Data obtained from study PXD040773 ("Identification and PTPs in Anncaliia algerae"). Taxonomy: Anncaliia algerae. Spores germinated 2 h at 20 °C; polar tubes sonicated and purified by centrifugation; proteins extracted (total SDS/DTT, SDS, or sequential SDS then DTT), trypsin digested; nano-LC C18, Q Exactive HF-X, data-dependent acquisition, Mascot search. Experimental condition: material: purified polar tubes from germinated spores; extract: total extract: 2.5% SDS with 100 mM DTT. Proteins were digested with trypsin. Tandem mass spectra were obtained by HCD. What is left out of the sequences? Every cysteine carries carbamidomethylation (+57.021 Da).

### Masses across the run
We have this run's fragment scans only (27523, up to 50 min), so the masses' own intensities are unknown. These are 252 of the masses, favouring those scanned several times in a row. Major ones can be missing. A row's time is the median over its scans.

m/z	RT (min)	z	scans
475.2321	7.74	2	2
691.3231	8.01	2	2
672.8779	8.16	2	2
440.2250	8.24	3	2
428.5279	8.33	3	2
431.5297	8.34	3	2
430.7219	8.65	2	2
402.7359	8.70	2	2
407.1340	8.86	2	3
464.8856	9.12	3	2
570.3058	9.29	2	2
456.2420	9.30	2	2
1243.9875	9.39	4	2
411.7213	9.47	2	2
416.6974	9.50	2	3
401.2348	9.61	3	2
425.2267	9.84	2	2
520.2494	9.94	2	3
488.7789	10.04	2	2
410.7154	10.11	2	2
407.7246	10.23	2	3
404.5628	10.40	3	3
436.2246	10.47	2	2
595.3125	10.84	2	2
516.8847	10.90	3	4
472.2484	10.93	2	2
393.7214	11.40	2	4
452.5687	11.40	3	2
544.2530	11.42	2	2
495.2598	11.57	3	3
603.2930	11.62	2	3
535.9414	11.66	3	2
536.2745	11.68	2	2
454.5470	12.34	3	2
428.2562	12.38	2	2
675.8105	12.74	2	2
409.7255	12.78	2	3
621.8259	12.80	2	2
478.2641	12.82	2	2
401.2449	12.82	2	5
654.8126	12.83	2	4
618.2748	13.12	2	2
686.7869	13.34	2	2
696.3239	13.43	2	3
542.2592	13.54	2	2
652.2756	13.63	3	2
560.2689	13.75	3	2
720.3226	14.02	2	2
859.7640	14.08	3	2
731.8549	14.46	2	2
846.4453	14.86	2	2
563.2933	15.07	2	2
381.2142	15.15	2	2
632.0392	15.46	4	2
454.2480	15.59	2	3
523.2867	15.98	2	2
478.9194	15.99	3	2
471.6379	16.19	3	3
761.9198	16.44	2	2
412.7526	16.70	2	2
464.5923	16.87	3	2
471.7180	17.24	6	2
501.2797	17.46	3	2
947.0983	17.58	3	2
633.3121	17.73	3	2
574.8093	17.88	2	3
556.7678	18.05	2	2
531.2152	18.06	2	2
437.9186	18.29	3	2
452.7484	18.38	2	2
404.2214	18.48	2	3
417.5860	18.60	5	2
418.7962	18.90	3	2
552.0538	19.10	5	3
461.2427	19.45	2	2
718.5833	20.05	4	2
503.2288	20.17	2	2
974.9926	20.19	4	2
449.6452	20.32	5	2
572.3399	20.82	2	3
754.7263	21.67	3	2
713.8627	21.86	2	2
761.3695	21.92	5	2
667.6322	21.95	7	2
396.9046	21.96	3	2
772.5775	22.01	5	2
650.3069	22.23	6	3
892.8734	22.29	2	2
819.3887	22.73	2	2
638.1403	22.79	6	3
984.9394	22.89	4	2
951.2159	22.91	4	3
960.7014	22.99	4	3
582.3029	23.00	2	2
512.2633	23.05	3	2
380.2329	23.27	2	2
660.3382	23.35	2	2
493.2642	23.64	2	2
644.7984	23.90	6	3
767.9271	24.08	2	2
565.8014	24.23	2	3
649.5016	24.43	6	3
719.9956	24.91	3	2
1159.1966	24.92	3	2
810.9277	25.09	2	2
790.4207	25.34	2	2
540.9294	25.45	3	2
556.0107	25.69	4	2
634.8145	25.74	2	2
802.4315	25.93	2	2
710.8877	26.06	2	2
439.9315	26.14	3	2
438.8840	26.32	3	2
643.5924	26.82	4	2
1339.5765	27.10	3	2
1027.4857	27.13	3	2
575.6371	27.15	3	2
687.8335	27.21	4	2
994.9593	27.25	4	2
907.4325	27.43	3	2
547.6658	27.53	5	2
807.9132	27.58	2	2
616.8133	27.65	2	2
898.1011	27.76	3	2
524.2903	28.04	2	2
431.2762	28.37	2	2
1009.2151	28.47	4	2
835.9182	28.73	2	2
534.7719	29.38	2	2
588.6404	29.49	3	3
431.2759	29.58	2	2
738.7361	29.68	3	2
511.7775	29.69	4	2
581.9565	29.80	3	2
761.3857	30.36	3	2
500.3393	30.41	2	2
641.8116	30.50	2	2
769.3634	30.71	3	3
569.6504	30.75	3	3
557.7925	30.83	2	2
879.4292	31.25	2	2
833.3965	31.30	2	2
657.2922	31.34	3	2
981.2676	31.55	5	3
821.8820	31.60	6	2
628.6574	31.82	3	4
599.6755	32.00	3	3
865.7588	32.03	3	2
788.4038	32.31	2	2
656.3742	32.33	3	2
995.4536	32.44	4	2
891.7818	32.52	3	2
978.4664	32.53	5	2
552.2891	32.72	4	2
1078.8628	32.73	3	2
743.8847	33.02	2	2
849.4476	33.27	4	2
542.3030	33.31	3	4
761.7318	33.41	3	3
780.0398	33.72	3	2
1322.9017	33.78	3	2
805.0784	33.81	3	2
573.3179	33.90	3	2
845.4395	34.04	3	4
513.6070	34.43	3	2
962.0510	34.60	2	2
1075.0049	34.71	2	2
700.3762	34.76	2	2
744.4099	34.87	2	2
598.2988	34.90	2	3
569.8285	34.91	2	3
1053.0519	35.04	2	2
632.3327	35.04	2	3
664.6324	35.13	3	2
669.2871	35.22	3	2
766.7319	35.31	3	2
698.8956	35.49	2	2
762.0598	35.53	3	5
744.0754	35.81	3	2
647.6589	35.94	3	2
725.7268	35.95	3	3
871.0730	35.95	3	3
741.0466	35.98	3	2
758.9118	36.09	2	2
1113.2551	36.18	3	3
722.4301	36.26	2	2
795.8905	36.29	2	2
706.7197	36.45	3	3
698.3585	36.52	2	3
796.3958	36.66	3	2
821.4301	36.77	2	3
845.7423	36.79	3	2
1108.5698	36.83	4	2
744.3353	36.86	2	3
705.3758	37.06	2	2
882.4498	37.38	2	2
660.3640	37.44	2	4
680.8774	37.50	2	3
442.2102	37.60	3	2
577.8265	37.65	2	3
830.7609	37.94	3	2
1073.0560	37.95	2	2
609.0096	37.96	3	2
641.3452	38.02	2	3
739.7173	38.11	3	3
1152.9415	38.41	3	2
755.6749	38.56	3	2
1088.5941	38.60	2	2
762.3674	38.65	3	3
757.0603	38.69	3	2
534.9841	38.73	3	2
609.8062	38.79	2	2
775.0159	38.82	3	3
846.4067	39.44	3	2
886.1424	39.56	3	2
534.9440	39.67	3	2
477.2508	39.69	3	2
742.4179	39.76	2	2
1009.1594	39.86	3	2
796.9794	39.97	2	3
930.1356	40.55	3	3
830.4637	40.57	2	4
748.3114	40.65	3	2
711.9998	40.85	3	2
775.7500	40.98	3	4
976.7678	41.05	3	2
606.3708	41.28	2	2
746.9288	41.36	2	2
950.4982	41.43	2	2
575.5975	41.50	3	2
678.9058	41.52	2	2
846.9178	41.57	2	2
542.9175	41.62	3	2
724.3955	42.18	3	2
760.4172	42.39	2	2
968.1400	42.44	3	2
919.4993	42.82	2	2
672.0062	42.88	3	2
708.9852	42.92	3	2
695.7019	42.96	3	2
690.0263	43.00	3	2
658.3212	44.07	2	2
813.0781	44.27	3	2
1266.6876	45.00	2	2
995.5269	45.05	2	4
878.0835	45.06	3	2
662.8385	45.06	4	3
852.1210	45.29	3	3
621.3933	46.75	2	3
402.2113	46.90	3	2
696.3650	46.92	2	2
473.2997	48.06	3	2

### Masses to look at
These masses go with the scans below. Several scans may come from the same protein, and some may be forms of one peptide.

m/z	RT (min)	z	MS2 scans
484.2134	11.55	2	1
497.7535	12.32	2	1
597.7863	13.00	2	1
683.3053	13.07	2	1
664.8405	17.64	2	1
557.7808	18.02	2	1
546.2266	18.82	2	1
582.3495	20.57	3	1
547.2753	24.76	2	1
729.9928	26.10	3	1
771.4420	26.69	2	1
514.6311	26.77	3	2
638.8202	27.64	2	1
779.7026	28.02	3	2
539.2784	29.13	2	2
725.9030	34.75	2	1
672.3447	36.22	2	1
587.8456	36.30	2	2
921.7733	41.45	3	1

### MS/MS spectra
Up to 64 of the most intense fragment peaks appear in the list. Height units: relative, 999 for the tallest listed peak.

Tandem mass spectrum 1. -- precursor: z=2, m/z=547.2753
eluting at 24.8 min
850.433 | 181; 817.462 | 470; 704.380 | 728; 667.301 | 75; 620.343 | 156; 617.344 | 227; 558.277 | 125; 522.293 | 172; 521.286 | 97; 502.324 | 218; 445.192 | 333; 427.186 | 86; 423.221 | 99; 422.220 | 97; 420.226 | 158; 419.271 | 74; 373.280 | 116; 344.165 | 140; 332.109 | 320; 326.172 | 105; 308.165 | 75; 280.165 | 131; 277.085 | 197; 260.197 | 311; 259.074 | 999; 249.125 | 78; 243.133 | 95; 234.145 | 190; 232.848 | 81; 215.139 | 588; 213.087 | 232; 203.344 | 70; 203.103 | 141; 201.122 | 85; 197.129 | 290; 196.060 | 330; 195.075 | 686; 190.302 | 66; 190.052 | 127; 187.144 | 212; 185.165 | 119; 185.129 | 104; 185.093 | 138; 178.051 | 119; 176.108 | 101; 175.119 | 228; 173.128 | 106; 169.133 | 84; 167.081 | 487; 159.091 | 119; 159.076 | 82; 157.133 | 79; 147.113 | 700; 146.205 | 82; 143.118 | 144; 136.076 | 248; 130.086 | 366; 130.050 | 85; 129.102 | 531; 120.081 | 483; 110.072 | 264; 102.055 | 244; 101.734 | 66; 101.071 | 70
Proposed sequence: EM(ox)ISDELLK
Confidence: 99%
Protein: Uncharacterized protein (H312_02260, A0A059EZ75)
Matched peaks: 102.055 is a1, 129.102 is y1-H2O, 130.086 is y1-NH3, 147.113 is y1, 213.087 is b2-CH4SO, 259.074 is b2-H2O, 260.197 is y2, 277.085 is b2, 326.172 is b3-CH4SO, 332.109 is SDE internal, 373.280 is y3, 445.192 is ISDE internal, 502.324 is y4, 617.344 is y5, 704.380 is y6, 817.462 is y7

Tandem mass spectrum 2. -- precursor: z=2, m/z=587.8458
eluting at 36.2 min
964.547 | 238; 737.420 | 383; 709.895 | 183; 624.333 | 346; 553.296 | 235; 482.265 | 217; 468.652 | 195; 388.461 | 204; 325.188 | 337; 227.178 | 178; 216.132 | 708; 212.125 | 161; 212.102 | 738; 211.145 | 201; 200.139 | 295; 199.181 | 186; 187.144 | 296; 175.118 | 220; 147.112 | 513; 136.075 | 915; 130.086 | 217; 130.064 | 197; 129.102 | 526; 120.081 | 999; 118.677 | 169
Proposed sequence: IPNLIAAFTSK
Confidence: 99%
Protein: Dihydrofolate reductase (H312_01257, A0A059F2F1)
Matched peaks: 120.081 is imm(F), 129.102 is y1-H2O, 130.086 is y1-NH3, 147.112 is y1, 211.145 is b2, 212.102 is PN internal, 216.132 is y2-H2O, 325.188 is b3, 482.265 is y4, 553.296 is y5, 624.333 is y6, 737.420 is y7, 964.547 is y9

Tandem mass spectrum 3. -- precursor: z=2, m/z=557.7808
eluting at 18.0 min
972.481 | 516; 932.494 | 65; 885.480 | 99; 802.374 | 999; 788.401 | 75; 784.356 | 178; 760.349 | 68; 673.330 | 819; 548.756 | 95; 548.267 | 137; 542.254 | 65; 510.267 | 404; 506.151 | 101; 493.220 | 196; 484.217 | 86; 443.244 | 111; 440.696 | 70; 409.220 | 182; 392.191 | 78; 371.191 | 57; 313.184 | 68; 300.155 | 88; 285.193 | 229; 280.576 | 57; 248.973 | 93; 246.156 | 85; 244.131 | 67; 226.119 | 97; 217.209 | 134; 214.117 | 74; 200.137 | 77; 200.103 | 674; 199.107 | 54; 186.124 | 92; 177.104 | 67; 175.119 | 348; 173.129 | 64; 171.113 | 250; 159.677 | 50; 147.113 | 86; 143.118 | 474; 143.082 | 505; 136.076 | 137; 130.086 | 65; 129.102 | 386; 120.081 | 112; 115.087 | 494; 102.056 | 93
Proposed sequence: AAGLEYTYAR
Confidence: 99%
Protein: 60S ribosomal protein L13 (H312_00485, A0A059F406)
Matched peaks: 102.056 is imm(E), 115.087 is a2, 136.076 is imm(Y), 143.082 is b2, 143.118 is GL-CO internal, 171.113 is GL internal, 175.119 is y1, 200.103 is b3, 246.156 is y2, 285.193 is a4, 300.155 is GLE internal, 313.184 is b4, 371.191 is AGLE internal, 392.191 is y3-NH3, 409.220 is y3, 510.267 is y4, 673.330 is y5, 784.356 is y6-H2O, 802.374 is y6, 972.481 is y8

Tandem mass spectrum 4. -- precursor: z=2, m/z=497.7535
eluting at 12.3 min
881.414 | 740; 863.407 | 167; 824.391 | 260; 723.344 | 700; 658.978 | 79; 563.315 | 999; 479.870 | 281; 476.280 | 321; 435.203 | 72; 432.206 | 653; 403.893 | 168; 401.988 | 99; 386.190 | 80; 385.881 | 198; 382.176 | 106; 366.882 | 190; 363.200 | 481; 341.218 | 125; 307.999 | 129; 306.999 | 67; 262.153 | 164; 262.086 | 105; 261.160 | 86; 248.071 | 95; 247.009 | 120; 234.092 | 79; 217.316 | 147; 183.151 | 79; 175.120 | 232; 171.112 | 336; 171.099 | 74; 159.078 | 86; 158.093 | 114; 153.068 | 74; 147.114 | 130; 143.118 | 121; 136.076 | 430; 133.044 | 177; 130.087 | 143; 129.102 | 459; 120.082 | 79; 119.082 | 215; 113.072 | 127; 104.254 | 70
Proposed sequence: LGTCSITSR
Confidence: 99%
Protein: Serine hydroxymethyltransferase (H312_01249, A0A059F249)
Matched peaks: 133.044 is imm(C(cam)), 143.118 is a2, 158.093 is y1-NH3, 159.078 is GT internal, 171.112 is b2, 175.120 is y1, 234.092 is TC-CO internal, 248.071 is CS internal, 262.086 is TC internal, 262.153 is y2, 363.200 is y3, 432.206 is y8-H2O++, 476.280 is y4, 563.315 is y5, 723.344 is y6, 824.391 is y7, 863.407 is y8-H2O, 881.414 is y8

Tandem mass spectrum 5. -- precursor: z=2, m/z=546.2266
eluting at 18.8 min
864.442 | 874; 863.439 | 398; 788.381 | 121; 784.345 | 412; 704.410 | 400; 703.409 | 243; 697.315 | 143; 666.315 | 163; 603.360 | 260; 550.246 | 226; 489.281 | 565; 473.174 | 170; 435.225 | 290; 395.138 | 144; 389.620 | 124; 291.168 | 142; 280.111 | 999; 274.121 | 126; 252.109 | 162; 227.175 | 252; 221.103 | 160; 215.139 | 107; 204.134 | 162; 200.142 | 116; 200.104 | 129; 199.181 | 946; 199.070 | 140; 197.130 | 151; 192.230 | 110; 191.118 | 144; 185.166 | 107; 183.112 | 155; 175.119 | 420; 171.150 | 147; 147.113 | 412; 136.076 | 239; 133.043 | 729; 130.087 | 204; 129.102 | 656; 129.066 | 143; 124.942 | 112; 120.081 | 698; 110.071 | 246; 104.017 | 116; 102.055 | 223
Proposed sequence: CFSFDGSSGK
Confidence: 99%
Protein: SUN domain-containing protein (H312_02693, A0A059EYC0)
Matched peaks: 120.081 is imm(F), 129.102 is y1-H2O, 130.087 is y1-NH3, 133.043 is a1, 147.113 is y1, 204.134 is y2, 280.111 is a2, 291.168 is y3, 395.138 is b3, 435.225 is y5, 550.246 is y6, 697.315 is y7, 784.345 is y8

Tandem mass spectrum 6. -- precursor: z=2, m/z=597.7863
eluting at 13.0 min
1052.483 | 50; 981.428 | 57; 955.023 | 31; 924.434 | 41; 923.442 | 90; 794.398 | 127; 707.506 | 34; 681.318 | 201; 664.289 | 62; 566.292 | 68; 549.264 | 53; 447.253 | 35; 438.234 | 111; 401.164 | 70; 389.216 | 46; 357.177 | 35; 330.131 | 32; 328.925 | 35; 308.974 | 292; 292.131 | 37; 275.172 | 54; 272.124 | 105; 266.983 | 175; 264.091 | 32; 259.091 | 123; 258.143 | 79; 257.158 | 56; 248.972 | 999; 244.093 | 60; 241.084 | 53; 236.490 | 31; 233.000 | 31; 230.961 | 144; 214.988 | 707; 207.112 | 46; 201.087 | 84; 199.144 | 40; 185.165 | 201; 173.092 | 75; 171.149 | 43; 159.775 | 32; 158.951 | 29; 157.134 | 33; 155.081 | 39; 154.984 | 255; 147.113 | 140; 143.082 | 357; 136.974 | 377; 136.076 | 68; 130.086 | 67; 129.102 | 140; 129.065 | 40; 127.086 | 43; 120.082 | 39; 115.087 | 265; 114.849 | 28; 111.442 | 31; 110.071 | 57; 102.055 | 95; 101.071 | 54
Proposed sequence: AAEEIDQYQK
Confidence: 99%
Protein: Uncharacterized protein (H312_02260, A0A059EZ75)
Matched peaks: 101.071 is imm(Q), 102.055 is imm(E), 115.087 is a2, 129.102 is y1-H2O, 130.086 is y1-NH3, 136.076 is imm(Y), 143.082 is b2, 147.113 is y1, 257.158 is y2-H2O, 258.143 is y2-NH3, 272.124 is b3, 275.172 is y2, 330.131 is AEE internal, 357.177 is IDQ internal, 401.164 is b4, 438.234 is y3, 549.264 is y4-NH3, 566.292 is y4, 664.289 is y5-NH3, 681.318 is y5, 794.398 is y6, 923.442 is y7, 1052.483 is y8

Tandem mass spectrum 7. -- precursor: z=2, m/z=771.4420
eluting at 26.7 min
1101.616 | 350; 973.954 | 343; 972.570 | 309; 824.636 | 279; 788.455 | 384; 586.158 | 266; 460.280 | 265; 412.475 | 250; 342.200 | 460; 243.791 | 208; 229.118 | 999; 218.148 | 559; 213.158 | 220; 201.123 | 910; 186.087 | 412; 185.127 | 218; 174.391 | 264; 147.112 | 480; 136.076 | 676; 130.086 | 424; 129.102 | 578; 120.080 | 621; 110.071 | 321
Proposed sequence: EVIVEAIKAEEIAK
Confidence: 99%
Protein: 60S ribosomal protein L13 (H312_00485, A0A059F406)
Matched peaks: 129.102 is y1-H2O, 130.086 is y1-NH3, 147.112 is y1, 185.127 is AI internal, 201.123 is a2, 213.158 is VI internal, 218.148 is y2, 229.118 is b2, 342.200 is b3, 460.280 is y4, 788.455 is y7, 972.570 is y9, 1101.616 is y10

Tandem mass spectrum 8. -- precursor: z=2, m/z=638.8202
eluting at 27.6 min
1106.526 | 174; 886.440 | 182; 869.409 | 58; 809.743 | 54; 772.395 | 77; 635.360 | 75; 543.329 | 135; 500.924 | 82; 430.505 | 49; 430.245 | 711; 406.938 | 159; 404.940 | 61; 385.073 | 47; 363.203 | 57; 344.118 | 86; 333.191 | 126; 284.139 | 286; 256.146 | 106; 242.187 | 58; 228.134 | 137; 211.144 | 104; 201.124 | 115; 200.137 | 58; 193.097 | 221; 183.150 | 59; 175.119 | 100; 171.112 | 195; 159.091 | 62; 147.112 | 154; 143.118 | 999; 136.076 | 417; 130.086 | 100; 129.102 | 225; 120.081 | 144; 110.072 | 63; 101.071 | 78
Proposed sequence: GIGYNNDLPWK
Confidence: 99%
Protein: Dihydrofolate reductase (H312_01257, A0A059F2F1)
Matched peaks: 129.102 is y1-H2O, 130.086 is y1-NH3, 136.076 is imm(Y), 143.118 is a2, 147.112 is y1, 159.091 is imm(W), 171.112 is b2, 183.150 is LP-CO internal, 200.137 is a3, 211.144 is LP internal, 228.134 is b3, 256.146 is PW-CO internal, 284.139 is PW internal, 333.191 is y2, 344.118 is NND internal, 430.245 is y3, 543.329 is y4, 772.395 is y6, 869.409 is y7-NH3, 886.440 is y7, 1106.526 is y9

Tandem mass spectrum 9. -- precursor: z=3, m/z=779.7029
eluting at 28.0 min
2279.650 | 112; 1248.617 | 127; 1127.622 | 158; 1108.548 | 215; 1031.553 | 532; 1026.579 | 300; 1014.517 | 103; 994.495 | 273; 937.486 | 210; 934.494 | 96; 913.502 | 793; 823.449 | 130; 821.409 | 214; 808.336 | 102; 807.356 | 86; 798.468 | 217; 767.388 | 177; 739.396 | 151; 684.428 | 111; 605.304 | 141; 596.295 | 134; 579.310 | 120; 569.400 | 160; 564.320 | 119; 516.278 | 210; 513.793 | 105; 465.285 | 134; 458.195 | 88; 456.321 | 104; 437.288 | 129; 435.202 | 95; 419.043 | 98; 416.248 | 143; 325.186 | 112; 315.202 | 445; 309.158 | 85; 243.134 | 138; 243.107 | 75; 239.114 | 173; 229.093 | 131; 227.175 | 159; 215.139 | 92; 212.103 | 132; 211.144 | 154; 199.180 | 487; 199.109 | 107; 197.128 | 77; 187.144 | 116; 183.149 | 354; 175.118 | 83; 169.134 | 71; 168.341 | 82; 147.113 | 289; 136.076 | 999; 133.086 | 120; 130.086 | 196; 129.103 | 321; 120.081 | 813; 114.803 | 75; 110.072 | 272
Proposed sequence: LENNPPNGCFYPINQYTPAK
Confidence: 90%
Protein: Uncharacterized protein (H312_02260, A0A059EZ75)
Matched peaks: 120.081 is imm(F), 129.103 is y1-H2O, 130.086 is y1-NH3, 136.076 is imm(Y), 147.113 is y1, 215.139 is a2, 243.134 is b2, 315.202 is y3, 325.186 is PIN internal, 416.248 is y4, 516.278 is y9++, 579.310 is y5, 821.409 is y7, 934.494 is y8, 1014.517 is y9-NH3, 1031.553 is y9

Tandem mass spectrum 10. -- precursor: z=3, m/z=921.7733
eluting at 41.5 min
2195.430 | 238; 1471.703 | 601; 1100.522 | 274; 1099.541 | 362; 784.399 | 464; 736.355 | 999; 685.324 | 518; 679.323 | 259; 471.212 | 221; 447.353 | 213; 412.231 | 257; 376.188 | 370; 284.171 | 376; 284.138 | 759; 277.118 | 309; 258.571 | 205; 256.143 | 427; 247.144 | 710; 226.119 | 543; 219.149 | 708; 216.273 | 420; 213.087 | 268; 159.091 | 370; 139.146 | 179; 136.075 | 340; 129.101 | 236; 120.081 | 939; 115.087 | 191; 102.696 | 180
Proposed sequence: VFEYNGIADPWPQFSDIVSADQHK
Confidence: 90%
Protein: Uncharacterized protein (H312_02260, A0A059EZ75)
Matched peaks: 120.081 is imm(F), 129.101 is y1-H2O, 136.075 is imm(Y), 159.091 is imm(W), 213.087 is DP internal, 219.149 is a2, 226.119 is PQ internal, 247.144 is b2, 256.143 is PW-CO internal, 277.118 is FE internal, 284.138 is PW internal, 284.171 is y2, 376.188 is b3, 412.231 is y3, 679.323 is y12-NH3++, 685.324 is y6, 736.355 is y13++, 784.399 is y7, 1099.541 is y10, 1471.703 is y13

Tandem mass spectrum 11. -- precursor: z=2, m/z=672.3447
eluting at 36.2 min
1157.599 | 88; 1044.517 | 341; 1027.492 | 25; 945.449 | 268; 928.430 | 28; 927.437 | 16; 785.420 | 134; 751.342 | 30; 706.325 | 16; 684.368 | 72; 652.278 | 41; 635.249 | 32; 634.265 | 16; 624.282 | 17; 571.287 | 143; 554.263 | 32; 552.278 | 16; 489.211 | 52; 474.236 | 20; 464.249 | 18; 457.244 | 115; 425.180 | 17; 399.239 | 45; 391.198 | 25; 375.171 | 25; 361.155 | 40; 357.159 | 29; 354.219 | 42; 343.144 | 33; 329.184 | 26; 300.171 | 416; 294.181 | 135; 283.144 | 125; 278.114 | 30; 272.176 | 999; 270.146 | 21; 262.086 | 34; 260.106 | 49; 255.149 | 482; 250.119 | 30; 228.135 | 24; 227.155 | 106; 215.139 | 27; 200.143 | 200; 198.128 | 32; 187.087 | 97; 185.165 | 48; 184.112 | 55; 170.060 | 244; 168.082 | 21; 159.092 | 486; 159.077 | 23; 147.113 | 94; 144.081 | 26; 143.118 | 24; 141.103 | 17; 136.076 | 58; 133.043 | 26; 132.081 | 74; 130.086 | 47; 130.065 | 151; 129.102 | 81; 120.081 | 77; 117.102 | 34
Proposed sequence: WLVCTLNYFK
Confidence: 99%
Protein: Uncharacterized protein (H312_02260, A0A059EZ75)
Matched peaks: 120.081 is imm(F), 129.102 is y1-H2O, 130.086 is y1-NH3, 133.043 is imm(C(cam)), 136.076 is imm(Y), 147.113 is y1, 159.092 is imm(W), 215.139 is TL internal, 228.135 is LN internal, 250.119 is NY-CO internal, 260.106 is VC internal, 262.086 is CT internal, 272.176 is a2, 278.114 is NY internal, 294.181 is y2, 300.171 is b2, 329.184 is TLN internal, 343.144 is VCT-H2O internal, 357.159 is CTL-H2O internal, 361.155 is VCT internal, 375.171 is CTL internal, 391.198 is LNY internal, 399.239 is b3, 425.180 is NYF internal, 457.244 is y3, 474.236 is LVCT internal, 489.211 is CTLN internal, 554.263 is y4-NH3, 571.287 is y4, 684.368 is y5, 785.420 is y6, 927.437 is y7-H2O, 928.430 is y7-NH3, 945.449 is y7, 1027.492 is y8-NH3, 1044.517 is y8, 1157.599 is y9

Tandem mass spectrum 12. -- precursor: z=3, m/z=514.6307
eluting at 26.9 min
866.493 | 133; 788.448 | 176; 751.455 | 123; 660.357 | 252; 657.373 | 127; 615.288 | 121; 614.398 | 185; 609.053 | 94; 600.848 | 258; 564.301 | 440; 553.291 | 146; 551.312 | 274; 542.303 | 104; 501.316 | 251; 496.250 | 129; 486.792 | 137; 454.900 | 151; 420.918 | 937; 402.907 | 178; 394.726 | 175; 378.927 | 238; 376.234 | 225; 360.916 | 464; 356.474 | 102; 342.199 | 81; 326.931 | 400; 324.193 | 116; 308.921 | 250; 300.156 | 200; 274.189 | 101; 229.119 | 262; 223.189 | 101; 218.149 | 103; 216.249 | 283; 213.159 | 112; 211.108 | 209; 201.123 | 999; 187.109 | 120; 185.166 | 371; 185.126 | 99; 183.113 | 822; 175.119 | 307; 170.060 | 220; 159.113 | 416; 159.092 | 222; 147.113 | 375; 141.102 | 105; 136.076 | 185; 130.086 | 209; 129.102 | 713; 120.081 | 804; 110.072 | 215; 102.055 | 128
Same neutral mass as scan 7, in a different charge state and at about the same time. The peaks in common include that scan's b2, b3, y1, y2 and y7.
Proposed sequence: EVIVEAIKAEEIAK
Confidence: 99%
Protein: 60S ribosomal protein L13 (H312_00485, A0A059F406)
Matched peaks: 102.055 is a1, 129.102 is y1-H2O, 130.086 is y1-NH3, 147.113 is y1, 201.123 is a2, 211.108 is b2-H2O, 218.149 is y2, 229.119 is b2, 300.156 is VEA internal, 324.193 is b3-H2O, 342.199 is b3, 394.726 is y7++, 486.792 is y9++, 542.303 is y10-H2O++, 551.312 is y10++, 600.848 is y11++, 660.357 is y6, 788.448 is y7

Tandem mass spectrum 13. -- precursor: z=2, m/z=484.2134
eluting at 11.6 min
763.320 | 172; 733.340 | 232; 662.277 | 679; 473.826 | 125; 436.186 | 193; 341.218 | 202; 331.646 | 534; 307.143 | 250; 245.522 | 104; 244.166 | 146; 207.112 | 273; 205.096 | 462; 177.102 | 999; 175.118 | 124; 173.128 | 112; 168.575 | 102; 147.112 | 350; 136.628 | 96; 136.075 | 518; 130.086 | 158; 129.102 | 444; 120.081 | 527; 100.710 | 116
Proposed sequence: GFTPEECK
Confidence: 99%
Protein: 60S ribosomal protein L13 (H312_00485, A0A059F406)
Matched peaks: 120.081 is imm(F), 129.102 is y1-H2O, 130.086 is y1-NH3, 147.112 is y1, 177.102 is a2, 205.096 is b2, 307.143 is y2, 331.646 is y5++, 436.186 is y3, 662.277 is y5, 763.320 is y6

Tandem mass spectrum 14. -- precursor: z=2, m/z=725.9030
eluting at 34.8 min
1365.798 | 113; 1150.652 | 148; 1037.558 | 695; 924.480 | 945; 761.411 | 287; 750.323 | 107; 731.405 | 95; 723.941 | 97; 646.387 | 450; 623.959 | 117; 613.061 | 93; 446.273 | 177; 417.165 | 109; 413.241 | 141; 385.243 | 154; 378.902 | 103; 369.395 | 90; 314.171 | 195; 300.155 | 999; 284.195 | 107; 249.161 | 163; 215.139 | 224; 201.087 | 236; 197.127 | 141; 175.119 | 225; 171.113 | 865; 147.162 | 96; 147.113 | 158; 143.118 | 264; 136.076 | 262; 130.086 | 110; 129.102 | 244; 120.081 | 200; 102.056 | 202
Proposed sequence: VAEILYDSISIAR selected as M+1
Confidence: 99%
Protein: Serine hydroxymethyltransferase (H312_01249, A0A059F249)
Matched peaks: 102.056 is imm(E), 136.076 is imm(Y), 143.118 is a2, 171.113 is b2, 175.119 is y1, 201.087 is AE internal, 300.155 is b3, 314.171 is AEI internal, 385.243 is a4, 413.241 is b4, 446.273 is y4, 646.387 is y6, 761.411 is y7, 924.480 is y8, 1037.558 is y9, 1150.652 is y10

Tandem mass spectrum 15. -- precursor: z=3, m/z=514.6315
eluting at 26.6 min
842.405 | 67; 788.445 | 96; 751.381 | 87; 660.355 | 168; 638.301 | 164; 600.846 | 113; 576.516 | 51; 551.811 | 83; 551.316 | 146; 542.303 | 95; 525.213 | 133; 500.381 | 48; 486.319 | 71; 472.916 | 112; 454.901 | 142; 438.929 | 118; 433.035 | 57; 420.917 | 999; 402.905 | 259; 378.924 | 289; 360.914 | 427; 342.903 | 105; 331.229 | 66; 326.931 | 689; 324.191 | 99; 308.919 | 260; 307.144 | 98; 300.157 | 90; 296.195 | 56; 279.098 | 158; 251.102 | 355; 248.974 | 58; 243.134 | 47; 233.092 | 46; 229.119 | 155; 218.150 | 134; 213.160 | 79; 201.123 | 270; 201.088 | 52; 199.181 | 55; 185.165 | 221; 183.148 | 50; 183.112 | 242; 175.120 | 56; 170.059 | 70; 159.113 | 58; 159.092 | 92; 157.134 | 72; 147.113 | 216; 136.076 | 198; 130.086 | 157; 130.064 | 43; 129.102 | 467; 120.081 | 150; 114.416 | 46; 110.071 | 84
The same precursor as scan 12 and at about the same time. Recurring here: scan 12's b2, y1, y2, y6, y7, y10++ and y11++.
Proposed sequence: EVIVEAIKAEEIAK
Confidence: 99%
Protein: 60S ribosomal protein L13 (H312_00485, A0A059F406)
Matched peaks: 129.102 is y1-H2O, 130.086 is y1-NH3, 147.113 is y1, 201.123 is a2, 218.150 is y2, 229.119 is b2, 324.191 is b3-H2O, 331.229 is y3, 542.303 is y10-H2O++, 551.316 is y10++, 600.846 is y11++, 660.355 is y6, 788.445 is y7

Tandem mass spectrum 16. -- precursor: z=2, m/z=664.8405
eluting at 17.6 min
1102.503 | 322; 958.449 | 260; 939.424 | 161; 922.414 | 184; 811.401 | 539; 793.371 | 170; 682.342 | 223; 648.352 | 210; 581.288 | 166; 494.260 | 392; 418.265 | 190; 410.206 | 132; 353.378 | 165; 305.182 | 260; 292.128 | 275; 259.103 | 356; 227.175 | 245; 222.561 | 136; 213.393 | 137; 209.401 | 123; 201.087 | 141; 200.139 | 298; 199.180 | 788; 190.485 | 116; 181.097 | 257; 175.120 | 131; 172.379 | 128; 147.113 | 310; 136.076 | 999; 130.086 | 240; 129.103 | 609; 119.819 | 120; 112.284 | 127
Proposed sequence: ILYQETSPSYK
Confidence: 99%
Protein: SUN domain-containing protein (H312_02693, A0A059EYC0)
Matched peaks: 129.103 is y1-H2O, 130.086 is y1-NH3, 136.076 is imm(Y), 147.113 is y1, 199.180 is a2, 227.175 is b2, 292.128 is YQ internal, 494.260 is y4, 581.288 is y5, 682.342 is y6, 793.371 is y7-H2O, 922.414 is y8-NH3, 1102.503 is y9
Apparently also in the isolation window: SGNLM(ox)YTEISAK/2 at m/z 665.32, with 259.103 is b3, 305.182 is y3, 418.265 is y4, 648.352 is y6, 958.449 is y8

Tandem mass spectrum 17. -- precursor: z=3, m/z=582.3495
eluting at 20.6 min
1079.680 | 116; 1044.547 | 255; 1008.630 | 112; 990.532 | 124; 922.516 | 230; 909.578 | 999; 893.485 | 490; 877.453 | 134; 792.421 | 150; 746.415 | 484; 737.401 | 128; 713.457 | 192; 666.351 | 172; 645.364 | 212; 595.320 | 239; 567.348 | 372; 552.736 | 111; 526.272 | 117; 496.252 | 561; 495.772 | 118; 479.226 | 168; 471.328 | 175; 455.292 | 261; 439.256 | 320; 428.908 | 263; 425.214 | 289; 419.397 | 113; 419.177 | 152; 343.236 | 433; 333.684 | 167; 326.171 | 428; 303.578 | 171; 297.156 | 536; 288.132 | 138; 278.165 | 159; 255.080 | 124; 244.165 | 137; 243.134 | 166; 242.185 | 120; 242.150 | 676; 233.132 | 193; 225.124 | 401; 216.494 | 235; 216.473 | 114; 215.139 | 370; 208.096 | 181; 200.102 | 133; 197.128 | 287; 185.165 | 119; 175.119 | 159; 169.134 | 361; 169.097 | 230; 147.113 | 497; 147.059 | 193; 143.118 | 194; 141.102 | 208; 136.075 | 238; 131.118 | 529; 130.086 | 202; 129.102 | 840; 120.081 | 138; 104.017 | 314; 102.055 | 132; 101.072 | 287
Proposed sequence: IQPAQQAVPVELKPVK
Confidence: 99%
Protein: Uncharacterized protein (H312_02260, A0A059EZ75)
Matched peaks: 101.072 is imm(Q), 102.055 is imm(E), 129.102 is y1-H2O, 130.086 is y1-NH3, 147.113 is y1, 225.124 is b2-NH3, 242.150 is b2, 297.156 is QPA internal, 326.171 is PVE internal, 343.236 is y3, 425.214 is QPAQ internal, 439.256 is PVEL internal, 455.292 is y8++, 471.328 is y4, 496.252 is PAQQA internal, 567.348 is PVELK internal, 595.320 is PAQQAV internal, 666.351 is b6, 713.457 is y6, 737.401 is b7, 909.578 is y8, 1079.680 is y10

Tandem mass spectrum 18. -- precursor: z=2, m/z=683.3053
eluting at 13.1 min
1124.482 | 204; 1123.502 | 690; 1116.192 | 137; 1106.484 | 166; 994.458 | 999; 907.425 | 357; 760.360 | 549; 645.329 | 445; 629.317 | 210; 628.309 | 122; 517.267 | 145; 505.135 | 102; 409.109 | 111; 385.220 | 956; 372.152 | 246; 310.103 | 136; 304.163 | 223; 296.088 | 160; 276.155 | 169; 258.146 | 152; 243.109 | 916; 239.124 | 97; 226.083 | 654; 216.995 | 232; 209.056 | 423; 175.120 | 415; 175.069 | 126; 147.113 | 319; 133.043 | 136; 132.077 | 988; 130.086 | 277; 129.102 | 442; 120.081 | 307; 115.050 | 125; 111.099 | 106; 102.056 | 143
Proposed sequence: NQESFDQNVER
Confidence: 99%
Protein: 60S ribosomal protein L13 (H312_00485, A0A059F406)
Matched peaks: 102.056 is imm(E), 120.081 is imm(F), 175.120 is y1, 226.083 is b2-NH3, 243.109 is b2, 304.163 is y2, 372.152 is b3, 385.220 is y3-H2O, 517.267 is y4, 628.309 is y5-NH3, 645.329 is y5, 760.360 is y6, 907.425 is y7, 994.458 is y8, 1106.484 is y9-NH3, 1123.502 is y9

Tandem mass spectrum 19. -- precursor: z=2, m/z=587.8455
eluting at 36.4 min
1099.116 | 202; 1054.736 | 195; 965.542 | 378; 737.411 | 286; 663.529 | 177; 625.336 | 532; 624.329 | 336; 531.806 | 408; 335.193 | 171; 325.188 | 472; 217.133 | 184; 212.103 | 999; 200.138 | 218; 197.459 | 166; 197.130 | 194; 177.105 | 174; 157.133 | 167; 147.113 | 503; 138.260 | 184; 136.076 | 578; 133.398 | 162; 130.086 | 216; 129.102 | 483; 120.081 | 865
Same precursor as scan 2 and at about the same time. Recurring here: scan 2's b3, y1, y6 and y7.
Proposed sequence: IPNLIAAFTSK
Confidence: 99%
Protein: Dihydrofolate reductase (H312_01257, A0A059F2F1)
Matched peaks: 120.081 is imm(F), 129.102 is y1-H2O, 130.086 is y1-NH3, 147.113 is y1, 325.188 is b3, 335.193 is y3, 624.329 is y6, 737.411 is y7

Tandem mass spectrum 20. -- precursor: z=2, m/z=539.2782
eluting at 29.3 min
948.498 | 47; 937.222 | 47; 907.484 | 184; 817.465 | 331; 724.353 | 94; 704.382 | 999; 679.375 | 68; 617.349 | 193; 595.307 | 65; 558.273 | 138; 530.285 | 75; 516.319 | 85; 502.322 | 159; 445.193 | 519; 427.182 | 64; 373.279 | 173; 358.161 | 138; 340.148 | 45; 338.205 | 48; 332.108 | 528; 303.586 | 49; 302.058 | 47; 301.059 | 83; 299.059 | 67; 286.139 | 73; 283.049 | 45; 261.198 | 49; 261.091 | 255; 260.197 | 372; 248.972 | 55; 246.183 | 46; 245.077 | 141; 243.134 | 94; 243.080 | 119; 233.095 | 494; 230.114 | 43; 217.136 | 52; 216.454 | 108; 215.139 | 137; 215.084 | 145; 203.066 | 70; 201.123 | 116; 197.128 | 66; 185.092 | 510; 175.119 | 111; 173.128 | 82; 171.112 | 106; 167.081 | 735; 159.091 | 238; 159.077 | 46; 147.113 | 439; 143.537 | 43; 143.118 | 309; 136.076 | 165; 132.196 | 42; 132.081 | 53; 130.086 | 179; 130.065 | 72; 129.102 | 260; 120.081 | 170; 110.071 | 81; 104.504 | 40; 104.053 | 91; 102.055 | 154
Relative to scan 1, this peptide measures about 15.99 Da lighter. Recurring here: that scan's y1, y2, y3, y4, y5, y6 and y7. Shifted by that mass: scan 1's b2 to 261.091.
Proposed sequence: EMISDELLK
Confidence: 99%
Protein: Uncharacterized protein (H312_02260, A0A059EZ75)
Matched peaks: 102.055 is a1, 104.053 is imm(M), 129.102 is y1-H2O, 130.086 is y1-NH3, 147.113 is y1, 233.095 is a2, 243.080 is b2-H2O, 260.197 is y2, 261.091 is b2, 332.108 is SDE internal, 340.148 is DEL-H2O internal, 358.161 is DEL internal, 373.279 is y3, 445.193 is ISDE internal, 502.322 is y4, 617.349 is y5, 704.382 is y6, 817.465 is y7, 948.498 is y8

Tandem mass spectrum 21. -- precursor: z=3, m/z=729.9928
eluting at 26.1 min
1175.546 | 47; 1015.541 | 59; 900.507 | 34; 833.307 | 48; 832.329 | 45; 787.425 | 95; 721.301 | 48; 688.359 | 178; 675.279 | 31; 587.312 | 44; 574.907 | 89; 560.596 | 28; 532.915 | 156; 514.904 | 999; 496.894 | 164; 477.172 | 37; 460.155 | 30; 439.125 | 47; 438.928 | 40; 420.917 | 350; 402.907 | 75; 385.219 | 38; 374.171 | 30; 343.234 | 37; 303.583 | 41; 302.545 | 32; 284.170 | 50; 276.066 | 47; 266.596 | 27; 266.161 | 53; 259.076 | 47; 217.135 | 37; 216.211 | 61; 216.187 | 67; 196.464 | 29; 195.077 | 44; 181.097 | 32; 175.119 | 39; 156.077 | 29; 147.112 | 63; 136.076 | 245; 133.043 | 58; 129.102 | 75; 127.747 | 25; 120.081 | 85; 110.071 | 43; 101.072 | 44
Proposed sequence: QM(ox)NSPFEYCDLVTTTTHK
Confidence: 99%
Protein: Serine hydroxymethyltransferase (H312_01249, A0A059F249)
Matched peaks: 101.072 is a1, 110.071 is imm(H), 120.081 is imm(F), 129.102 is y1-H2O, 133.043 is imm(C(cam)), 136.076 is imm(Y), 147.112 is y1, 259.076 is b2-NH3, 266.161 is y2-H2O, 284.170 is y2, 374.171 is PFE internal, 385.219 is y3, 439.125 is YCD internal, 460.155 is b4-NH3, 477.172 is b4, 587.312 is y5, 688.359 is y6, 721.301 is b6, 787.425 is y7, 832.329 is b7-H2O, 833.307 is b7-NH3, 900.507 is y8, 1015.541 is y9

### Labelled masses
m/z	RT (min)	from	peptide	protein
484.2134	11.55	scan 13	GFTPEECK	60S ribosomal protein L13 (A0A059F406)
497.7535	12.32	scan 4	LGTCSITSR	Serine hydroxymethyltransferase (A0A059F249)
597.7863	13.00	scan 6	AAEEIDQYQK	Uncharacterized protein (A0A059EZ75)
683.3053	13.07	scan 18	NQESFDQNVER	60S ribosomal protein L13 (A0A059F406)
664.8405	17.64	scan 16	ILYQETSPSYK	SUN domain-containing protein (A0A059EYC0)
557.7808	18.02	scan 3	AAGLEYTYAR	60S ribosomal protein L13 (A0A059F406)
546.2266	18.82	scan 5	CFSFDGSSGK	SUN domain-containing protein (A0A059EYC0)
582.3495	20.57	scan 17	IQPAQQAVPVELKPVK	Uncharacterized protein (A0A059EZ75)
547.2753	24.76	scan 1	EM(ox)ISDELLK	Uncharacterized protein (A0A059EZ75)
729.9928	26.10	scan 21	QM(ox)NSPFEYCDLVTTTTHK	Serine hydroxymethyltransferase (A0A059F249)
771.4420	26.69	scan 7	EVIVEAIKAEEIAK	60S ribosomal protein L13 (A0A059F406)
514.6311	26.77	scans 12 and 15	EVIVEAIKAEEIAK	60S ribosomal protein L13 (A0A059F406)
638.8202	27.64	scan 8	GIGYNNDLPWK	Dihydrofolate reductase (A0A059F2F1)
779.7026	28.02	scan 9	LENNPPNGCFYPINQYTPAK	Uncharacterized protein (A0A059EZ75)
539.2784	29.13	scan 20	EMISDELLK	Uncharacterized protein (A0A059EZ75)
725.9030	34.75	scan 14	VAEILYDSISIAR selected as M+1	Serine hydroxymethyltransferase (A0A059F249)
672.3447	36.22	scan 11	WLVCTLNYFK	Uncharacterized protein (A0A059EZ75)
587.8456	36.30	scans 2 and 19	IPNLIAAFTSK	Dihydrofolate reductase (A0A059F2F1)
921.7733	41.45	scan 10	VFEYNGIADPWPQFSDIVSADQHK	Uncharacterized protein (A0A059EZ75)

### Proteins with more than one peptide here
- Scans 1, 6, 9, 10, 11, 17 and 20: 6 peptides of Uncharacterized protein (H312_02260, A0A059EZ75). These scans cover residues 21-40, 60-75, 108-131, 154-162, 218-227 and 231-240 of its 243 residues.
- Scans 2, 8 and 19: 2 peptides of Dihydrofolate reductase (H312_01257, A0A059F2F1). These scans cover residues 13-23 and 26-36 of its 194 residues.
- Scans 3, 7, 12, 13, 15 and 18: 4 peptides of 60S ribosomal protein L13 (H312_00485, A0A059F406). These scans cover residues 71-88, 102-112 and 148-161 of its 163 residues.
- Scans 4, 14 and 21: 3 peptides of Serine hydroxymethyltransferase (H312_01249, A0A059F249). These scans cover residues 221-238, 378-386 and 396-408 of its 457 residues.
- Scans 5 and 16: 2 peptides of SUN domain-containing protein (H312_02693, A0A059EYC0). These scans cover residues 134-144 and 165-174 of its 257 residues.